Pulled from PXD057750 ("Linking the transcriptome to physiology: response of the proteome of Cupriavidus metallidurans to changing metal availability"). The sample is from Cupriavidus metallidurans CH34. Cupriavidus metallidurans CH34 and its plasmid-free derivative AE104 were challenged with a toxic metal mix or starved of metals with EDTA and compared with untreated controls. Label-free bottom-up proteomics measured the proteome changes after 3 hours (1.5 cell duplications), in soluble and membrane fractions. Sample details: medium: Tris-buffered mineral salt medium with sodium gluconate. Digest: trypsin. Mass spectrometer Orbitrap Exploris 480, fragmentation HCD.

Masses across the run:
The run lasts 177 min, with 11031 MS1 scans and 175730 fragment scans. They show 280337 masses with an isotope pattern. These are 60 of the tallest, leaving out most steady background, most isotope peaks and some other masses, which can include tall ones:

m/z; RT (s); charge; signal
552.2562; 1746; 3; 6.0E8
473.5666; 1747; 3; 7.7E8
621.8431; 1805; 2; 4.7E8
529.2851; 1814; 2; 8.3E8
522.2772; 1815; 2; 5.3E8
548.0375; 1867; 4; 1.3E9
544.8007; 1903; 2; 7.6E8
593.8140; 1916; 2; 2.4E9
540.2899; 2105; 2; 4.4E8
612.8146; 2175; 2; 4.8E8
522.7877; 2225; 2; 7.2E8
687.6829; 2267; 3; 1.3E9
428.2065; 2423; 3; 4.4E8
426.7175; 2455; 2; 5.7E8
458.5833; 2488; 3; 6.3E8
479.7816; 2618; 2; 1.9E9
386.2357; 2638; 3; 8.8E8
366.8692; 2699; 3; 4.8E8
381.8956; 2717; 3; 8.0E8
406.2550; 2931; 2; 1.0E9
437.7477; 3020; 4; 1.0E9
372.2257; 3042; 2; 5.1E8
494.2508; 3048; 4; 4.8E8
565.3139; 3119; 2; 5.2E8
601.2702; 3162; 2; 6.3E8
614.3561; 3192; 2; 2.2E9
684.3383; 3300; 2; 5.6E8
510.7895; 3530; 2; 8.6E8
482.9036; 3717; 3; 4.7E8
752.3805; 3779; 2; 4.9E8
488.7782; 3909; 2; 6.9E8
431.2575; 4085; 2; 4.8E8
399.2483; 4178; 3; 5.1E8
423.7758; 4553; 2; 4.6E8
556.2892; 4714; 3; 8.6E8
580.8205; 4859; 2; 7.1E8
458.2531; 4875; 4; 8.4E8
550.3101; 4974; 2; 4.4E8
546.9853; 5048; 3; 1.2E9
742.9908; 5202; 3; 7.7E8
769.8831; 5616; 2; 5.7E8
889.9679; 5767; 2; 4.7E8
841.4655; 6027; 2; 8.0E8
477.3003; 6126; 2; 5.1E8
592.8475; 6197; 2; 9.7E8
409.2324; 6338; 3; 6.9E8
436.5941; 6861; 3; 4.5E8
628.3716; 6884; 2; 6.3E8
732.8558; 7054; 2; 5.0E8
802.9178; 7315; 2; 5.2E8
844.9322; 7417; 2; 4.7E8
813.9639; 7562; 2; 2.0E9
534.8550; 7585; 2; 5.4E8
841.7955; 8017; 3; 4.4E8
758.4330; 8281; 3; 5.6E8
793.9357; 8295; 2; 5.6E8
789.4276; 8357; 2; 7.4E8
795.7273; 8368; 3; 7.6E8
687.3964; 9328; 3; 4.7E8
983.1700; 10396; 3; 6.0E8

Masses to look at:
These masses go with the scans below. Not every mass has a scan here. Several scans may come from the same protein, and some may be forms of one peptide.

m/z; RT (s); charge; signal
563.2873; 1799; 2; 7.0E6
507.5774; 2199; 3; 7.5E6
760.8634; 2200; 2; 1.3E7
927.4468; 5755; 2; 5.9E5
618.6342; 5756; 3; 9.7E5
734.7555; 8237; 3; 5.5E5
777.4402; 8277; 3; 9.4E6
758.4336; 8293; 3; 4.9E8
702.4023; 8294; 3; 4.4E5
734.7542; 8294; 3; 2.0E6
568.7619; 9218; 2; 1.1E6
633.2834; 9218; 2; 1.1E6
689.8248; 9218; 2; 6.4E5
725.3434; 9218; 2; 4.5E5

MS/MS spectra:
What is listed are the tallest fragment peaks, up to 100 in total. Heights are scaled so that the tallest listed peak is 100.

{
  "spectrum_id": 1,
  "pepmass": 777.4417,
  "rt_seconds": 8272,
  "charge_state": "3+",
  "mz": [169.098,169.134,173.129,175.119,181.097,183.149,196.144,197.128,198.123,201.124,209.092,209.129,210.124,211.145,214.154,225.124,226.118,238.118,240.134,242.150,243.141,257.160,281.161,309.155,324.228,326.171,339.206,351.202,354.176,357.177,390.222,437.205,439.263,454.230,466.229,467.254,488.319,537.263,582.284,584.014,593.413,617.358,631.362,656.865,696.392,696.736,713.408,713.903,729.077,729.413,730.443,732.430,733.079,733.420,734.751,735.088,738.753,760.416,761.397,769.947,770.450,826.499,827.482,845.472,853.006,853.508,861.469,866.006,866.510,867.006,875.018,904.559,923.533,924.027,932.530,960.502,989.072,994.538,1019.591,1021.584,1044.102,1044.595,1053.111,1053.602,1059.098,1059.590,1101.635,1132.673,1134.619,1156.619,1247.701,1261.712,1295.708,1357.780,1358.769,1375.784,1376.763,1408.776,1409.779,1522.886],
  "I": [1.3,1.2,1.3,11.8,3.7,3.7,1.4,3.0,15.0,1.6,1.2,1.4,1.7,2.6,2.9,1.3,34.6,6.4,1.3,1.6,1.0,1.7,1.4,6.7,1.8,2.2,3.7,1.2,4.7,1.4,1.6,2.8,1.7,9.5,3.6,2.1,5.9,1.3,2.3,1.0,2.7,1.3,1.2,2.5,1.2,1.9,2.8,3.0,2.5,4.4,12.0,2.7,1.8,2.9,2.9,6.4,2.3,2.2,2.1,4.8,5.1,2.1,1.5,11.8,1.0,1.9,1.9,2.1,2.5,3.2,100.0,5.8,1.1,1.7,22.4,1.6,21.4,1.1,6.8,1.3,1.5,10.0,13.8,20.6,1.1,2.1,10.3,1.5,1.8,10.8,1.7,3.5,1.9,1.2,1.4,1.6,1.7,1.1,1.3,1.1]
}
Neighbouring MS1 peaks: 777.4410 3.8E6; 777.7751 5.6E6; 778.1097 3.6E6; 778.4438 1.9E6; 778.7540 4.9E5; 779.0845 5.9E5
Peak labels:
y1 175.119
y4 488.319
y5 617.358
y6 730.443
y7 845.472
y8 960.502
y10 1156.619
y11²⁺ 656.865
y12²⁺ 713.408
y13²⁺ 769.947
y15²⁺ 875.018
y16²⁺ 932.530
y17²⁺ 989.072
y18²⁺ 1053.111
y19²⁺ 1101.635
y19³⁺ 734.751
b2 226.118
b3 354.176
b5 582.284
y2-NH3 257.160
y12-NH3 1408.776
y15-H2O²⁺ 866.006
y15-NH3²⁺ 866.510
y16-H2O²⁺ 923.533
y18-H2O²⁺ 1044.102
y18-NH3²⁺ 1044.595
a2 198.123
internal-PV-CO 169.134
internal-TV-CO 173.129
internal-PI-CO 183.149
internal-PV 197.128
internal-TV 201.124
internal-PI 211.145
internal-QI-CO 214.154
internal-QI 242.150
internal-PIL 324.228
internal-IDP 326.171
internal-QID 357.177
internal-PQID 454.230
internal-PILLR 593.413
y19³⁺ iso1 735.088
y13²⁺ iso1 770.450
y15-NH3²⁺ iso1 867.006
y16-H2O²⁺ iso1 924.027
y12-NH3 iso1 1409.779
Putative peptide: (+57.02)-APQIDPILLRPVDDLELTVR
ID confidence: 0.85

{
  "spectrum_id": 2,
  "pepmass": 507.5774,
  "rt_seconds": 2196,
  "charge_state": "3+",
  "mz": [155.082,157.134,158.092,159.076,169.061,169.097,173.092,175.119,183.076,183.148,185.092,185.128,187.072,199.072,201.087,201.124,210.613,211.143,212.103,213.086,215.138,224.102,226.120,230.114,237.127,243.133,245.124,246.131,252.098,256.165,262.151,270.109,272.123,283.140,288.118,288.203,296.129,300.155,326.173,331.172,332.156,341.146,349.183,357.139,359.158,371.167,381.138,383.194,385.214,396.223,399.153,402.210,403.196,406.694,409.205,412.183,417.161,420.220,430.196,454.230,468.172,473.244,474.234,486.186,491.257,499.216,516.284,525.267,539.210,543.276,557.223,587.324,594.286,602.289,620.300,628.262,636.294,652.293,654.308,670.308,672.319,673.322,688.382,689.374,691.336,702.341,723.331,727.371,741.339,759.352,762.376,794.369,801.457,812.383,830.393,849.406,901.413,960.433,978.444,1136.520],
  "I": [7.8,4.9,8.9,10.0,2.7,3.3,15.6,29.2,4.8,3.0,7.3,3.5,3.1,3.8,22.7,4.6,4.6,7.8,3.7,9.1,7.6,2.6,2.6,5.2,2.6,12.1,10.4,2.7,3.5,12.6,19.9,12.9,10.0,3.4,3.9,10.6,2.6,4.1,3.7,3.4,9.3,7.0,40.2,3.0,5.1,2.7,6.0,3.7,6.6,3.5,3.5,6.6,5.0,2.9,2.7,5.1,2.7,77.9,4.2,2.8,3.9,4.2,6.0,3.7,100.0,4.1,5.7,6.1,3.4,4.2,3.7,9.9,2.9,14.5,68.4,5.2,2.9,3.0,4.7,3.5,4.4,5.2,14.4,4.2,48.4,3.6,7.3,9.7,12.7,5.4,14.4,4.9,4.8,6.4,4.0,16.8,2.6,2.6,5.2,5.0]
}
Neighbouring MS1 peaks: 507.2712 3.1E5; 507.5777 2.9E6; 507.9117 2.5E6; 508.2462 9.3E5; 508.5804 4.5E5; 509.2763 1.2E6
Peak labels:
y1 175.119
y2 262.151
y3 349.183
y4 420.220
y4²⁺ 210.613
y5 491.257
y5²⁺ 246.131
y6 620.300
y7 691.336
y8 762.376
y9 849.406
y10 978.444
y12 1136.520
b3 256.165
b6 543.276
b7 672.319
b8 759.352
b9 830.393
y1-NH3 158.092
y2-NH3 245.124
y3-H2O 331.172
y3-NH3 332.156
y4-H2O 402.210
y4-NH3 403.196
y5-H2O 473.244
y5-NH3 474.234
y5-H2O²⁺ 237.127
y6-H2O 602.289
y7-H2O 673.322
y10-H2O 960.433
b6-H2O 525.267
b7-H2O 654.308
b8-H2O 741.339
b9-H2O 812.383
internal-AL-CO 157.134
internal-GT 159.076
internal-EG-H2O 169.061
internal-AE-CO 173.092
internal-AE-H2O 183.076
internal-AL 185.128
internal-EG 187.072
internal-AE 201.087
internal-SAA-H2O 212.103
internal-LE-CO 215.138
internal-SAA 230.114
internal-LE 243.133
internal-EGT-H2O 270.109
internal-AAE 272.123
internal-EGT 288.118
internal-LEG 300.155
internal-ESAA 359.158
internal-EGTE 417.161
Putative peptide: AALEGTESAAEAASSR
ID confidence: 0.99

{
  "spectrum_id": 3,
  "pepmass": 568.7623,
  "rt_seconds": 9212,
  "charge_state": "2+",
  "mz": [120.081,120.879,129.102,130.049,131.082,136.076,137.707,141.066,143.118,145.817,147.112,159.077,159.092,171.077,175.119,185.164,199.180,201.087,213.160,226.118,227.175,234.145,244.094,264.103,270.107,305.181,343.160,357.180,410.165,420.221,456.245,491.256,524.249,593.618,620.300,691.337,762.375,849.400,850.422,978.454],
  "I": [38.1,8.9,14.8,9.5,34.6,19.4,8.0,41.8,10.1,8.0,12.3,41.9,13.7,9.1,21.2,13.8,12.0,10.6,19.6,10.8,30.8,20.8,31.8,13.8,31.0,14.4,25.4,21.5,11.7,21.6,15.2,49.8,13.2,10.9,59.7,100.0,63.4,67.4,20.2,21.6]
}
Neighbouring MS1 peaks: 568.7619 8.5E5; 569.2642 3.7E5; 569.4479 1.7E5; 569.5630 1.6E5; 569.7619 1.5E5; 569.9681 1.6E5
Against scan 2, the neutral mass is about 384.20 Da lighter. The peaks in common include that scan's y1, y4, y5, y6, y7, y8, y9 and y10. Moved by the same mass: that scan's b6 to 159.077 (b2 here).
Peak labels:
y1 175.119
y4 420.221
y5 491.256
y6 620.300
y7 691.337
y8 762.375
y9 849.400
y10 978.454
b2 159.077
b2-H2O 141.066
b3-H2O 270.107
a2 131.082
internal-AE 201.087
internal-AAEA 343.160
Putative peptide: GTESAAEAASSR
ID confidence: 0.99

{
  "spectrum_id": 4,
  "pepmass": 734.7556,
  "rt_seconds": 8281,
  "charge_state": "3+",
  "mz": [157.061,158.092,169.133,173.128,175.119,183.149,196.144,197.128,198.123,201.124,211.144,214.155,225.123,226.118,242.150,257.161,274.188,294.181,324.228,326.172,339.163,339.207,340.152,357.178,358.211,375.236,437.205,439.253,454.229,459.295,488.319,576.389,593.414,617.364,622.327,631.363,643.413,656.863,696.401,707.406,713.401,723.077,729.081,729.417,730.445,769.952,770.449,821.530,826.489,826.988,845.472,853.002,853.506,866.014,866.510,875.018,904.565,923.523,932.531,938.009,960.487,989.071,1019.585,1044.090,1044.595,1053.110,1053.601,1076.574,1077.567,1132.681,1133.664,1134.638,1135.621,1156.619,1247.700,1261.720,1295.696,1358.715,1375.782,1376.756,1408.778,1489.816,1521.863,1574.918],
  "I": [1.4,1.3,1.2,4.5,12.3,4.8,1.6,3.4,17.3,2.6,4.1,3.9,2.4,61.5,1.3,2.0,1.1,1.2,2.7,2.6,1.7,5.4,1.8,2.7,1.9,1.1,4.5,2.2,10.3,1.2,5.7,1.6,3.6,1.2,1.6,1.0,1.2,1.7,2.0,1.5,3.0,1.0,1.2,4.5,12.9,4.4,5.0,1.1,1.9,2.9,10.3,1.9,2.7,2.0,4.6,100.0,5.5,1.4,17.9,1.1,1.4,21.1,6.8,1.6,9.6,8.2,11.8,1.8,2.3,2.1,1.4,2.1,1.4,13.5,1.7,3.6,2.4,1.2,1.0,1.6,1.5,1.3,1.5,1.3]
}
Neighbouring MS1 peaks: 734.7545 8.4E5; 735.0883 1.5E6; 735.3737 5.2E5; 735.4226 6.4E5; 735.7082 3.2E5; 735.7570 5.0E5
Compared with scan 1, this peptide measures about 128.06 Da lighter. Shared peaks include that scan's y10, y11²⁺, y12²⁺, y13²⁺, y15²⁺, y16²⁺, y17²⁺ and y18²⁺. Moved by the same mass: that scan's b3 to 226.118 (b2 here), b5 to 454.229 (b4 here).
Peak labels:
y1 175.119
y2 274.188
y3 375.236
y4 488.319
y5 617.364
y6 730.445
y7 845.472
y10 1156.619
y11²⁺ 656.863
y12²⁺ 713.401
y13²⁺ 769.952
y14²⁺ 826.489
y15²⁺ 875.018
y16²⁺ 932.531
y17²⁺ 989.071
y18²⁺ 1053.110
b2 226.118
b3 339.207
b4 454.229
y1-NH3 158.092
y2-NH3 257.161
y3-NH3 358.211
y11-NH3 1295.696
y12-NH3 1408.778
y13-NH3 1521.863
y15-H2O²⁺ 866.014
y15-NH3²⁺ 866.510
y16-H2O²⁺ 923.523
y18-H2O²⁺ 1044.090
y18-NH3²⁺ 1044.595
b4-NH3 437.205
a2 198.123
parent-NH3³⁺ 729.081
internal-PV-CO 169.133
internal-TV-CO 173.128
internal-PI-CO 183.149
internal-PV 197.128
internal-TV 201.124
internal-PI 211.144
internal-QI-CO 214.155
internal-QI 242.150
internal-PIL 324.228
internal-IDP 326.172
internal-QID 357.178
internal-IDPI 439.253
internal-PILLR 593.414
y13²⁺ iso1 770.449
y14²⁺ iso1 826.988
Putative peptide: PQIDPILLRPVDDLELTVR
ID confidence: 0.99

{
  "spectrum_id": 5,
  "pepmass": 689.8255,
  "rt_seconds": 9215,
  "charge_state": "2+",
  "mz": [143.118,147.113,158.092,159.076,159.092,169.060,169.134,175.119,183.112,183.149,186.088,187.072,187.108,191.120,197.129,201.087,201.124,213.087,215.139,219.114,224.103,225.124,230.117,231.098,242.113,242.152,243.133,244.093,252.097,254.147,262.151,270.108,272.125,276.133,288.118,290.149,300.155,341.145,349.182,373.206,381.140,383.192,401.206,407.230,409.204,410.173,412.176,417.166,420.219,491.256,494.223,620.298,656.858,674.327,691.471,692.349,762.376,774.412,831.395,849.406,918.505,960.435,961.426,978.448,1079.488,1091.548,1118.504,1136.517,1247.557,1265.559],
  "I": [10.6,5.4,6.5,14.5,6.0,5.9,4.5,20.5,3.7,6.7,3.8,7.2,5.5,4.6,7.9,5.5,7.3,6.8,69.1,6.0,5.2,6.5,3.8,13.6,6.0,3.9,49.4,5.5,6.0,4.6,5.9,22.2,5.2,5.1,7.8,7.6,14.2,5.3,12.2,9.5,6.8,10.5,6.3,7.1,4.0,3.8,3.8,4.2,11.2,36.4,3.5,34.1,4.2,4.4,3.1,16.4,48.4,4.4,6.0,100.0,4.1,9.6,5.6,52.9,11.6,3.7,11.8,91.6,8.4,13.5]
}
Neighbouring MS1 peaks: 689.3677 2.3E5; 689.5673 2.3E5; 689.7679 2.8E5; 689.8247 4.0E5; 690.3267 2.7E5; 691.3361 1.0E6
Against scan 2, the neutral mass is about 142.07 Da lighter. The peaks in common include that scan's y3, y4, y5, y6, y8, y9, y10 and y12. Moved by the same mass: scan 2's b6 to 401.206 (b4 here).
Peak labels:
y1 175.119
y2 262.151
y3 349.182
y4 420.219
y5 491.256
y6 620.298
y8 762.376
y9 849.406
y10 978.448
y11 1079.488
y12 1136.517
y13 1265.559
b2 243.133
b3 300.155
b4 401.206
y1-NH3 158.092
y9-H2O 831.395
y10-H2O 960.435
y10-NH3 961.426
y12-H2O 1118.504
y13-H2O 1247.557
b2-H2O 225.124
b4-H2O 383.192
a2 215.139
a4 373.206
internal-GT 159.076
internal-EG-H2O 169.060
internal-EG 187.072
internal-AE 201.087
internal-TE-H2O 213.087
internal-TE 231.098
internal-EGT-H2O 270.108
internal-AAE 272.125
internal-EGT 288.118
Putative peptide: LEGTESAAEAASSR
ID confidence: 0.99

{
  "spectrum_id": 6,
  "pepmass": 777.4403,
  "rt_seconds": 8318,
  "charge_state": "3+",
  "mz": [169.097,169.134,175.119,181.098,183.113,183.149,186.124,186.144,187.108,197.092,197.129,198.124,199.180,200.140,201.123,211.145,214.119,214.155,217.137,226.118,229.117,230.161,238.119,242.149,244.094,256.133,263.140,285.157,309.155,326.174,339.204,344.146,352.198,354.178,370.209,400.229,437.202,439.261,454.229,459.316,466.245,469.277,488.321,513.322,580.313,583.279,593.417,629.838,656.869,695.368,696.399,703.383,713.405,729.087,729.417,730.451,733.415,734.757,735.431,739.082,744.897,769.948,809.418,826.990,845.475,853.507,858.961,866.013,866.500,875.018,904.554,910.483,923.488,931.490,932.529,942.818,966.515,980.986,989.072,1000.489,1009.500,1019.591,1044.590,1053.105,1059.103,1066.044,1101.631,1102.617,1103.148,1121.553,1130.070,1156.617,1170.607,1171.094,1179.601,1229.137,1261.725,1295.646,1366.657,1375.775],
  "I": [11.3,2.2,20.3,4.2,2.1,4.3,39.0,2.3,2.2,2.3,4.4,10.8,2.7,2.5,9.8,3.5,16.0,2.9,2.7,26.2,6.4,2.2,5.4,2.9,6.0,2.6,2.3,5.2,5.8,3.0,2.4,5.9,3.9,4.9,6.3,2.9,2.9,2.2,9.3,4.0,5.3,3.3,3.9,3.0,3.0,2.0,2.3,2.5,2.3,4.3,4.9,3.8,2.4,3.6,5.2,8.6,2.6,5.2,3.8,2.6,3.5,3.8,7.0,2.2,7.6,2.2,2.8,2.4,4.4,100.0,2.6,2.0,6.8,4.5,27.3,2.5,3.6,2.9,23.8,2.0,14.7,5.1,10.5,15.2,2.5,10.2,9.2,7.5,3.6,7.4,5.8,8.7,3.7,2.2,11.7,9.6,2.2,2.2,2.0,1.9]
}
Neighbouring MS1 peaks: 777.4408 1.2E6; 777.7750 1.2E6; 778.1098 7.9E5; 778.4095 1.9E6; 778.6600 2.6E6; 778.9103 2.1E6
The same precursor as scan 1. Shared peaks include scan 1's y12²⁺, y13²⁺, y15²⁺, y16²⁺, y17²⁺, y18²⁺, y19²⁺ and y19³⁺.
Peak labels:
y1 175.119
y4 488.321
y6 730.451
y7 845.475
y10 1156.617
y11²⁺ 656.869
y12²⁺ 713.405
y13²⁺ 769.948
y15²⁺ 875.018
y16²⁺ 932.529
y17²⁺ 989.072
y18²⁺ 1053.105
y19²⁺ 1101.631
y19³⁺ 734.757
b2 226.118
b3 354.178
y15-H2O²⁺ 866.013
y15-NH3²⁺ 866.500
y18-NH3²⁺ 1044.590
a2 198.124
internal-PV-CO 169.134
internal-TV-H2O 183.113
internal-PI-CO 183.149
internal-PV 197.129
internal-TV 201.123
internal-PI 211.145
internal-QI-CO 214.155
internal-ID 229.117
internal-QI 242.149
internal-IDP 326.174
internal-PQI 339.204
internal-DDL 344.146
internal-PQID 454.229
internal-PILLR 593.417
Putative peptide: (+57.02)-APQIDPILLRPVDDLELTVR
ID confidence: 0.75

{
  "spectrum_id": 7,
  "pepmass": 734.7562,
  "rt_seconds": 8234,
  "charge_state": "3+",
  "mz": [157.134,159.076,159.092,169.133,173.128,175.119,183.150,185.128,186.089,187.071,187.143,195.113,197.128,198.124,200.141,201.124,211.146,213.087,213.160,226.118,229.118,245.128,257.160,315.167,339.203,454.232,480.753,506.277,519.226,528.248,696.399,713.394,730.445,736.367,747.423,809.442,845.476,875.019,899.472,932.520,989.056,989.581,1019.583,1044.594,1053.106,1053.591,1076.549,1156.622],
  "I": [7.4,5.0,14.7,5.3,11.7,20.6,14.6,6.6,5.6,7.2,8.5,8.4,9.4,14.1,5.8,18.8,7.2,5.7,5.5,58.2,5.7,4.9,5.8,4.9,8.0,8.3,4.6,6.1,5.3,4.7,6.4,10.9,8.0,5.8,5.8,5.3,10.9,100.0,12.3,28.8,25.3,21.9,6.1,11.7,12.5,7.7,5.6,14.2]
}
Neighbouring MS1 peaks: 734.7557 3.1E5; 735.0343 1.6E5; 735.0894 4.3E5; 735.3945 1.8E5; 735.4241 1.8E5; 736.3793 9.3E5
The same precursor as scan 4. Recurring here: that scan's b3, b4, y1, y6, y7, y10, y15²⁺ and y18²⁺.
Peak labels:
y1 175.119
y6 730.445
y7 845.476
y8²⁺ 480.753
y10 1156.622
y15²⁺ 875.019
y18²⁺ 1053.106
b2 226.118
b3 339.203
b4 454.232
y2-NH3 257.160
y18-NH3²⁺ 1044.594
a2 198.124
internal-PV-CO 169.133
internal-TV-CO 173.128
internal-PI-CO 183.150
internal-PV 197.128
internal-TV 201.124
internal-PI 211.146
internal-DP 213.087
internal-ID 229.118
Putative peptide: PQIDPILLRPVDDLELTVR
ID confidence: 0.99

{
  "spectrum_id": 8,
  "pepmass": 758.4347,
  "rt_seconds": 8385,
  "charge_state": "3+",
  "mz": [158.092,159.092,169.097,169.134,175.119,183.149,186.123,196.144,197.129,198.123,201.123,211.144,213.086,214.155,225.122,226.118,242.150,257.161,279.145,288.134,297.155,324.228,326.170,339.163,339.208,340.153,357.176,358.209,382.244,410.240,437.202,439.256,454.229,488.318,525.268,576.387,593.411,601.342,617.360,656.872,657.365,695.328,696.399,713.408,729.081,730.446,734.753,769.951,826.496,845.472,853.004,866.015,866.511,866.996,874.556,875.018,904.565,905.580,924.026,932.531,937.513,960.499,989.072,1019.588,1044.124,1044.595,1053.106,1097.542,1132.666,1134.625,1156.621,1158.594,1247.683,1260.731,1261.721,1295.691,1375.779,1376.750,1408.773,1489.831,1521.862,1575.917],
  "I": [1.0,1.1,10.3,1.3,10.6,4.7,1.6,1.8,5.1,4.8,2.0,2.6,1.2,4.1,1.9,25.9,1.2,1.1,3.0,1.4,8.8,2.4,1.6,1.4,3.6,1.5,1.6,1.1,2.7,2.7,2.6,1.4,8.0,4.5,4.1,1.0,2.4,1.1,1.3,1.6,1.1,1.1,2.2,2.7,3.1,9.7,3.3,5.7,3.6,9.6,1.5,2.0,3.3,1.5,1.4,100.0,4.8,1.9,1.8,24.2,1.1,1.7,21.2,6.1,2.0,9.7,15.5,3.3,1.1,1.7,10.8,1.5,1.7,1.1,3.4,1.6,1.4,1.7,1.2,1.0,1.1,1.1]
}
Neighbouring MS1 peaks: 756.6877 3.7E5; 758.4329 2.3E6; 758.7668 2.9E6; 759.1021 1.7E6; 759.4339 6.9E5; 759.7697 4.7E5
Relative to scan 1, the neutral mass is about 57.02 Da lighter. Recurring here: scan 1's y10, y12²⁺, y13²⁺, y15²⁺, y16²⁺, y17²⁺, y18²⁺ and y19³⁺. Shifted by that mass: scan 1's b2 to 169.097, b3 to 297.155, b5 to 525.268.
Peak labels:
y1 175.119
y4 488.318
y5 617.360
y6 730.446
y7 845.472
y8 960.499
y10 1156.621
y12²⁺ 713.408
y13²⁺ 769.951
y14²⁺ 826.496
y15²⁺ 875.018
y16²⁺ 932.531
y17²⁺ 989.072
y18²⁺ 1053.106
y19³⁺ 734.753
b2 169.097
b3 297.155
b4 410.240
b5 525.268
y1-NH3 158.092
y2-NH3 257.161
y3-NH3 358.209
y11-NH3 1295.691
y12-NH3 1408.773
y13-NH3 1521.862
y15-H2O²⁺ 866.015
y15-NH3²⁺ 866.511
y18-NH3²⁺ 1044.595
b3-H2O 279.145
a4 382.244
internal-PV-CO 169.134
internal-PI-CO 183.149
internal-PV 197.129
internal-PQ-CO 198.123
internal-TV 201.123
internal-PI 211.144
internal-DP 213.086
internal-QI-CO 214.155
internal-PQ 226.118
internal-QI 242.150
internal-PIL 324.228
internal-IDP 326.170
internal-QID 357.176
internal-IDPI 439.256
internal-PQID 454.229
internal-PILLR 593.411
Putative peptide: APQIDPILLRPVDDLELTVR
ID confidence: 0.99

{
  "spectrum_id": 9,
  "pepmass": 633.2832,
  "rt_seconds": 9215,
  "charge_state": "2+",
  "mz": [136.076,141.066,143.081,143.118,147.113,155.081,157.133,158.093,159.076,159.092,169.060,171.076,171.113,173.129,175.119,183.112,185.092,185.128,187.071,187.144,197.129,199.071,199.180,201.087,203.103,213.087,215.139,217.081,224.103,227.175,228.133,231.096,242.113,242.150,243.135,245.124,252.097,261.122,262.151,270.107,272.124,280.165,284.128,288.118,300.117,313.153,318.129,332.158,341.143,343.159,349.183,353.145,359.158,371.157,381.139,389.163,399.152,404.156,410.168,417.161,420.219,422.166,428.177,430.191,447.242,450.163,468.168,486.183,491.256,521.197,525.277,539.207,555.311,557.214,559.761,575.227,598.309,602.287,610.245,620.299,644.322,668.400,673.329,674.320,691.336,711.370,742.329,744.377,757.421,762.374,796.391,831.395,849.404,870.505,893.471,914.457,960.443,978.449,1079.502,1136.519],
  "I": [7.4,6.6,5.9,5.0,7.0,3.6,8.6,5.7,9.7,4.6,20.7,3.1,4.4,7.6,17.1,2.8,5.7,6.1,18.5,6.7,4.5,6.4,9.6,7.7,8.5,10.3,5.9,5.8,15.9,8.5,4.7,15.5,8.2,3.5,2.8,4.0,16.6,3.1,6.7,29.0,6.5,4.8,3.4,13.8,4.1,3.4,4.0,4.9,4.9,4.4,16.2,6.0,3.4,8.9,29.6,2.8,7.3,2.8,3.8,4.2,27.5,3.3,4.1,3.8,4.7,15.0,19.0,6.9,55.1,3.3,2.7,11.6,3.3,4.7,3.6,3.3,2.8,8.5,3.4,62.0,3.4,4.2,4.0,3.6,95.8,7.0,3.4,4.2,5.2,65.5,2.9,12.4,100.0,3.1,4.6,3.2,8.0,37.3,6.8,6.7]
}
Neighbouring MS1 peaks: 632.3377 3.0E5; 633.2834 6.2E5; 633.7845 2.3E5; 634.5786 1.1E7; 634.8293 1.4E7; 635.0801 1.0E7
Against scan 5, the neutral mass is about 113.08 Da lighter. The two peak together, so the shorter may have broken off the longer in the ion source. Shared peaks include that scan's y4, y5, y6, y8, y9, y10, y11 and y12. Shifted by that mass: that scan's b3 to 187.071 (b2 here), b4 to 288.118 (b3 here).
Peak labels:
y1 175.119
y2 262.151
y3 349.183
y4 420.219
y5 491.256
y6 620.299
y7 691.336
y8 762.374
y9 849.404
y10 978.449
y11 1079.502
y12 1136.519
b2 187.071
b3 288.118
b4 417.161
b6 575.227
y1-NH3 158.093
y2-NH3 245.124
y3-NH3 332.158
y6-H2O 602.287
y7-H2O 673.329
y9-H2O 831.395
y10-H2O 960.443
y12-H2O²⁺ 559.761
b2-H2O 169.060
b3-H2O 270.107
b4-H2O 399.152
b5-H2O 486.183
b6-H2O 557.214
a2 159.076
a4 389.163
internal-AA 143.081
internal-ES-H2O 199.071
internal-AE 201.087
internal-TE-CO 203.103
internal-TE-H2O 213.087
internal-ES 217.081
internal-TE 231.096
internal-AAE 272.124
internal-TES-H2O 300.117
internal-TES 318.129
internal-AAEA 343.159
internal-ESAA 359.158
Putative peptide: EGTESAAEAASSR
ID confidence: 0.99

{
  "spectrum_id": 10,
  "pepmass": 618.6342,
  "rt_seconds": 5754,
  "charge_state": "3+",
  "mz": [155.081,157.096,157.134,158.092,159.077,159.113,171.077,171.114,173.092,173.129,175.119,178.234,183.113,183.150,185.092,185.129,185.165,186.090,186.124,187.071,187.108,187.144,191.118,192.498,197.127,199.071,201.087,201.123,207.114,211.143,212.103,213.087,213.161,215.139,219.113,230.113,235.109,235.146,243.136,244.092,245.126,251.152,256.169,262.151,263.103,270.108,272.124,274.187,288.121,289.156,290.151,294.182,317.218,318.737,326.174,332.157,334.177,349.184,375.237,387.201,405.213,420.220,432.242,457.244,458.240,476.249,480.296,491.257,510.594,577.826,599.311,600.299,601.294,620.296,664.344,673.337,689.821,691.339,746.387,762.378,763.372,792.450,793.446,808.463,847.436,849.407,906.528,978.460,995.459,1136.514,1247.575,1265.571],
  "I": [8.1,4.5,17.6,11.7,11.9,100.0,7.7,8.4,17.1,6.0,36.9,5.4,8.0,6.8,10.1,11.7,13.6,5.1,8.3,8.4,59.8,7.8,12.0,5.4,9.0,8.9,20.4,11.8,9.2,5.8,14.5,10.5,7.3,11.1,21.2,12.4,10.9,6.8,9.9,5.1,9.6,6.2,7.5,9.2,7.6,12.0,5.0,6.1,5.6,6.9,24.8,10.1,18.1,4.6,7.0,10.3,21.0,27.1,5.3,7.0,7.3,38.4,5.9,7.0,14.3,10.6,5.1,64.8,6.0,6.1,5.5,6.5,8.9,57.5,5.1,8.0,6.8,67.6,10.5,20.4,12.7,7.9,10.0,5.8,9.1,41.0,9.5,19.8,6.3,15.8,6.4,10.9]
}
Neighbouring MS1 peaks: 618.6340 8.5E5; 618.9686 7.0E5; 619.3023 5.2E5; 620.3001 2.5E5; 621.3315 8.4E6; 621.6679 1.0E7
Against scan 2, the neutral mass is about 333.17 Da heavier. Shared peaks include that scan's y4, y5, y6, y7, y8, y9, y10 and y12.
Peak labels:
y1 175.119
y2 262.151
y3 349.184
y4 420.220
y5 491.257
y6 620.296
y7 691.339
y8 762.378
y9 849.407
y10 978.460
y12 1136.514
y13 1265.571
y14²⁺ 689.821
b2 187.108
b3 334.177
b4 405.213
b5 476.249
y1-NH3 158.092
y2-NH3 245.126
y3-NH3 332.157
y7-H2O 673.337
b4-H2O 387.201
b5-H2O 458.240
a2 159.113
internal-AL-CO 157.134
internal-GT 159.077
internal-AE-CO 173.092
internal-AL 185.129
internal-EG 187.071
internal-FA-CO 191.118
internal-AE 201.087
internal-SAA-H2O 212.103
internal-LE-CO 215.139
internal-FA 219.113
internal-SAA 230.113
internal-LE 243.136
internal-EGT-H2O 270.108
internal-AAE 272.124
internal-EGT 288.121
internal-FAA 290.151
Putative peptide: SVFAALEGTESAAEAASSR
ID confidence: 0.99

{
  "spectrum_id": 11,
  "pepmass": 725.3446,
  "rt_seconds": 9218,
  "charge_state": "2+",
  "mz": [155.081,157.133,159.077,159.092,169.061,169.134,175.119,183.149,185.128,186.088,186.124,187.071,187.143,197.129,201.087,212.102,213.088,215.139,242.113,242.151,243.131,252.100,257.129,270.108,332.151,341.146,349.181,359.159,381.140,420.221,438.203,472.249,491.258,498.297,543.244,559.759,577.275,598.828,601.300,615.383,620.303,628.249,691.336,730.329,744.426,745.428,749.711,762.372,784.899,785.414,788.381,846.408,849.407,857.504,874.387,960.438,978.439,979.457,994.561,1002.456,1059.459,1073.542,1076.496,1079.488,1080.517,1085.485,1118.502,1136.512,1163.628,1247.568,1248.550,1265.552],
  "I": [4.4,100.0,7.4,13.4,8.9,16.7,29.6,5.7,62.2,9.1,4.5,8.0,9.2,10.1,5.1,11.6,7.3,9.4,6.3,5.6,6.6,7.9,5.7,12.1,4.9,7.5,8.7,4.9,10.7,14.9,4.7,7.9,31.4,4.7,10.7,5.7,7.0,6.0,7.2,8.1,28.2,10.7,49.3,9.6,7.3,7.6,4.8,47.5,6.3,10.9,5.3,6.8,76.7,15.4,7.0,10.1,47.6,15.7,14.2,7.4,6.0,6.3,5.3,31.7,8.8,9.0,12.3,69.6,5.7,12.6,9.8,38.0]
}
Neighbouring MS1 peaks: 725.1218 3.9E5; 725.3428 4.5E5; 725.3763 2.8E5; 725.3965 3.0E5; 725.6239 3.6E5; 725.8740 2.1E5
Relative to scan 2, this peptide measures about 71.04 Da lighter. Recurring here: scan 2's y4, y5, y6, y7, y8, y9, y10 and y12. Moved by the same mass: that scan's b3 to 185.128 (b2 here).
Peak labels:
y1 175.119
y3 349.181
y4 420.221
y5 491.258
y6 620.303
y7 691.336
y8 762.372
y9 849.407
y10 978.439
y11 1079.488
y12 1136.512
y13 1265.552
b2 185.128
y3-NH3 332.151
y10-H2O 960.438
y12-H2O 1118.502
y12-H2O²⁺ 559.759
y13-H2O 1247.568
y13-NH3 1248.550
a2 157.133
internal-GT 159.077
internal-EG-H2O 169.061
internal-EG 187.071
internal-AE 201.087
internal-LE-CO 215.139
internal-LE 243.131
Putative peptide: ALEGTESAAEAASSR
ID confidence: 0.99

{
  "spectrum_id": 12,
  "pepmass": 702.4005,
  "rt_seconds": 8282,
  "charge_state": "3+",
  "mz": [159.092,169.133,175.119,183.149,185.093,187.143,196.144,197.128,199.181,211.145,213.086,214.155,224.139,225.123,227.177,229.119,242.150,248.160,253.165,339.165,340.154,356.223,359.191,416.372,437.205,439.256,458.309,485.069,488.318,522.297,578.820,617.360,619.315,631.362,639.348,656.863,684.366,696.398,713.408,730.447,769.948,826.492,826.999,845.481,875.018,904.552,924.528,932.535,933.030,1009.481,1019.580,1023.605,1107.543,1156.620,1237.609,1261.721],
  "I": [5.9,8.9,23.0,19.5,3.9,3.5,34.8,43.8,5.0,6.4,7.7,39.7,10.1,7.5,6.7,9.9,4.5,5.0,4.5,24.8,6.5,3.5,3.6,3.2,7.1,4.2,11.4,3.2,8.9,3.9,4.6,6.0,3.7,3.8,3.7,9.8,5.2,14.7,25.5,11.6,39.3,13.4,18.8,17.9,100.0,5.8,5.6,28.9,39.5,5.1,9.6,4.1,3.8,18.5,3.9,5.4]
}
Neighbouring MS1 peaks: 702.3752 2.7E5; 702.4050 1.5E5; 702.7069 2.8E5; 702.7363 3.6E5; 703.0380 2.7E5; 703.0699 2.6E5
Compared with scan 4, the neutral mass is about 97.07 Da lighter. The two peak together, so the shorter may have broken off the longer in the ion source. The peaks in common include scan 4's y7, y10, y11²⁺, y12²⁺, y13²⁺, y14²⁺, y15²⁺ and y16²⁺.
Peak labels:
y1 175.119
y4 488.318
y5 617.360
y6 730.447
y7 845.481
y10 1156.620
y10²⁺ 578.820
y11²⁺ 656.863
y12²⁺ 713.408
y13²⁺ 769.948
y14²⁺ 826.492
y15²⁺ 875.018
y16²⁺ 932.535
b2 242.150
b2-H2O 224.139
b2-NH3 225.123
b3-H2O 339.165
b3-NH3 340.154
b4-NH3 437.205
a2 214.155
parent-H2O³⁺ 696.398
internal-PV-CO 169.133
internal-PI-CO 183.149
internal-DP-CO 185.093
internal-PV 197.128
internal-IL-CO 199.181
internal-PI 211.145
internal-DP 213.086
internal-IL 227.177
internal-ID 229.119
internal-IDPI 439.256
y14²⁺ iso1 826.999
y16²⁺ iso1 933.030
Putative peptide: QIDPILLRPVDDLELTVR
ID confidence: 0.99

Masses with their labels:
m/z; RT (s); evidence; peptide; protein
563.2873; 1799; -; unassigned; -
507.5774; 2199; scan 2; AALEGTESAAEAASSR; rpoA
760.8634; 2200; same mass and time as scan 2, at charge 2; AALEGTESAAEAASSR; rpoA
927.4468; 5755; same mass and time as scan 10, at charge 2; SVFAALEGTESAAEAASSR; rpoA
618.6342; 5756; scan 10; SVFAALEGTESAAEAASSR; rpoA
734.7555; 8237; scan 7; PQIDPILLRPVDDLELTVR; rpoA
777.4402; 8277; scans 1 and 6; (+57.02)-APQIDPILLRPVDDLELTVR; rpoA
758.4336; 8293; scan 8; APQIDPILLRPVDDLELTVR; rpoA
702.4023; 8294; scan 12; QIDPILLRPVDDLELTVR; rpoA
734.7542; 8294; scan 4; PQIDPILLRPVDDLELTVR; rpoA
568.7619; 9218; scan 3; GTESAAEAASSR; rpoA
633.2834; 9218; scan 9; EGTESAAEAASSR; rpoA
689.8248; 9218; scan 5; LEGTESAAEAASSR; rpoA
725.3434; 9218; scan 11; ALEGTESAAEAASSR; rpoA

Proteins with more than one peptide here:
- Scans 1, 2, 3, 4, 5, 7, 8, 9, 10, 11 and 12: 9 peptides of DNA-directed RNA polymerase subunit alpha (rpoA, Q1LI63). These scans cover residues 225-263 of its 326 residues. Scan 6 may belong here too.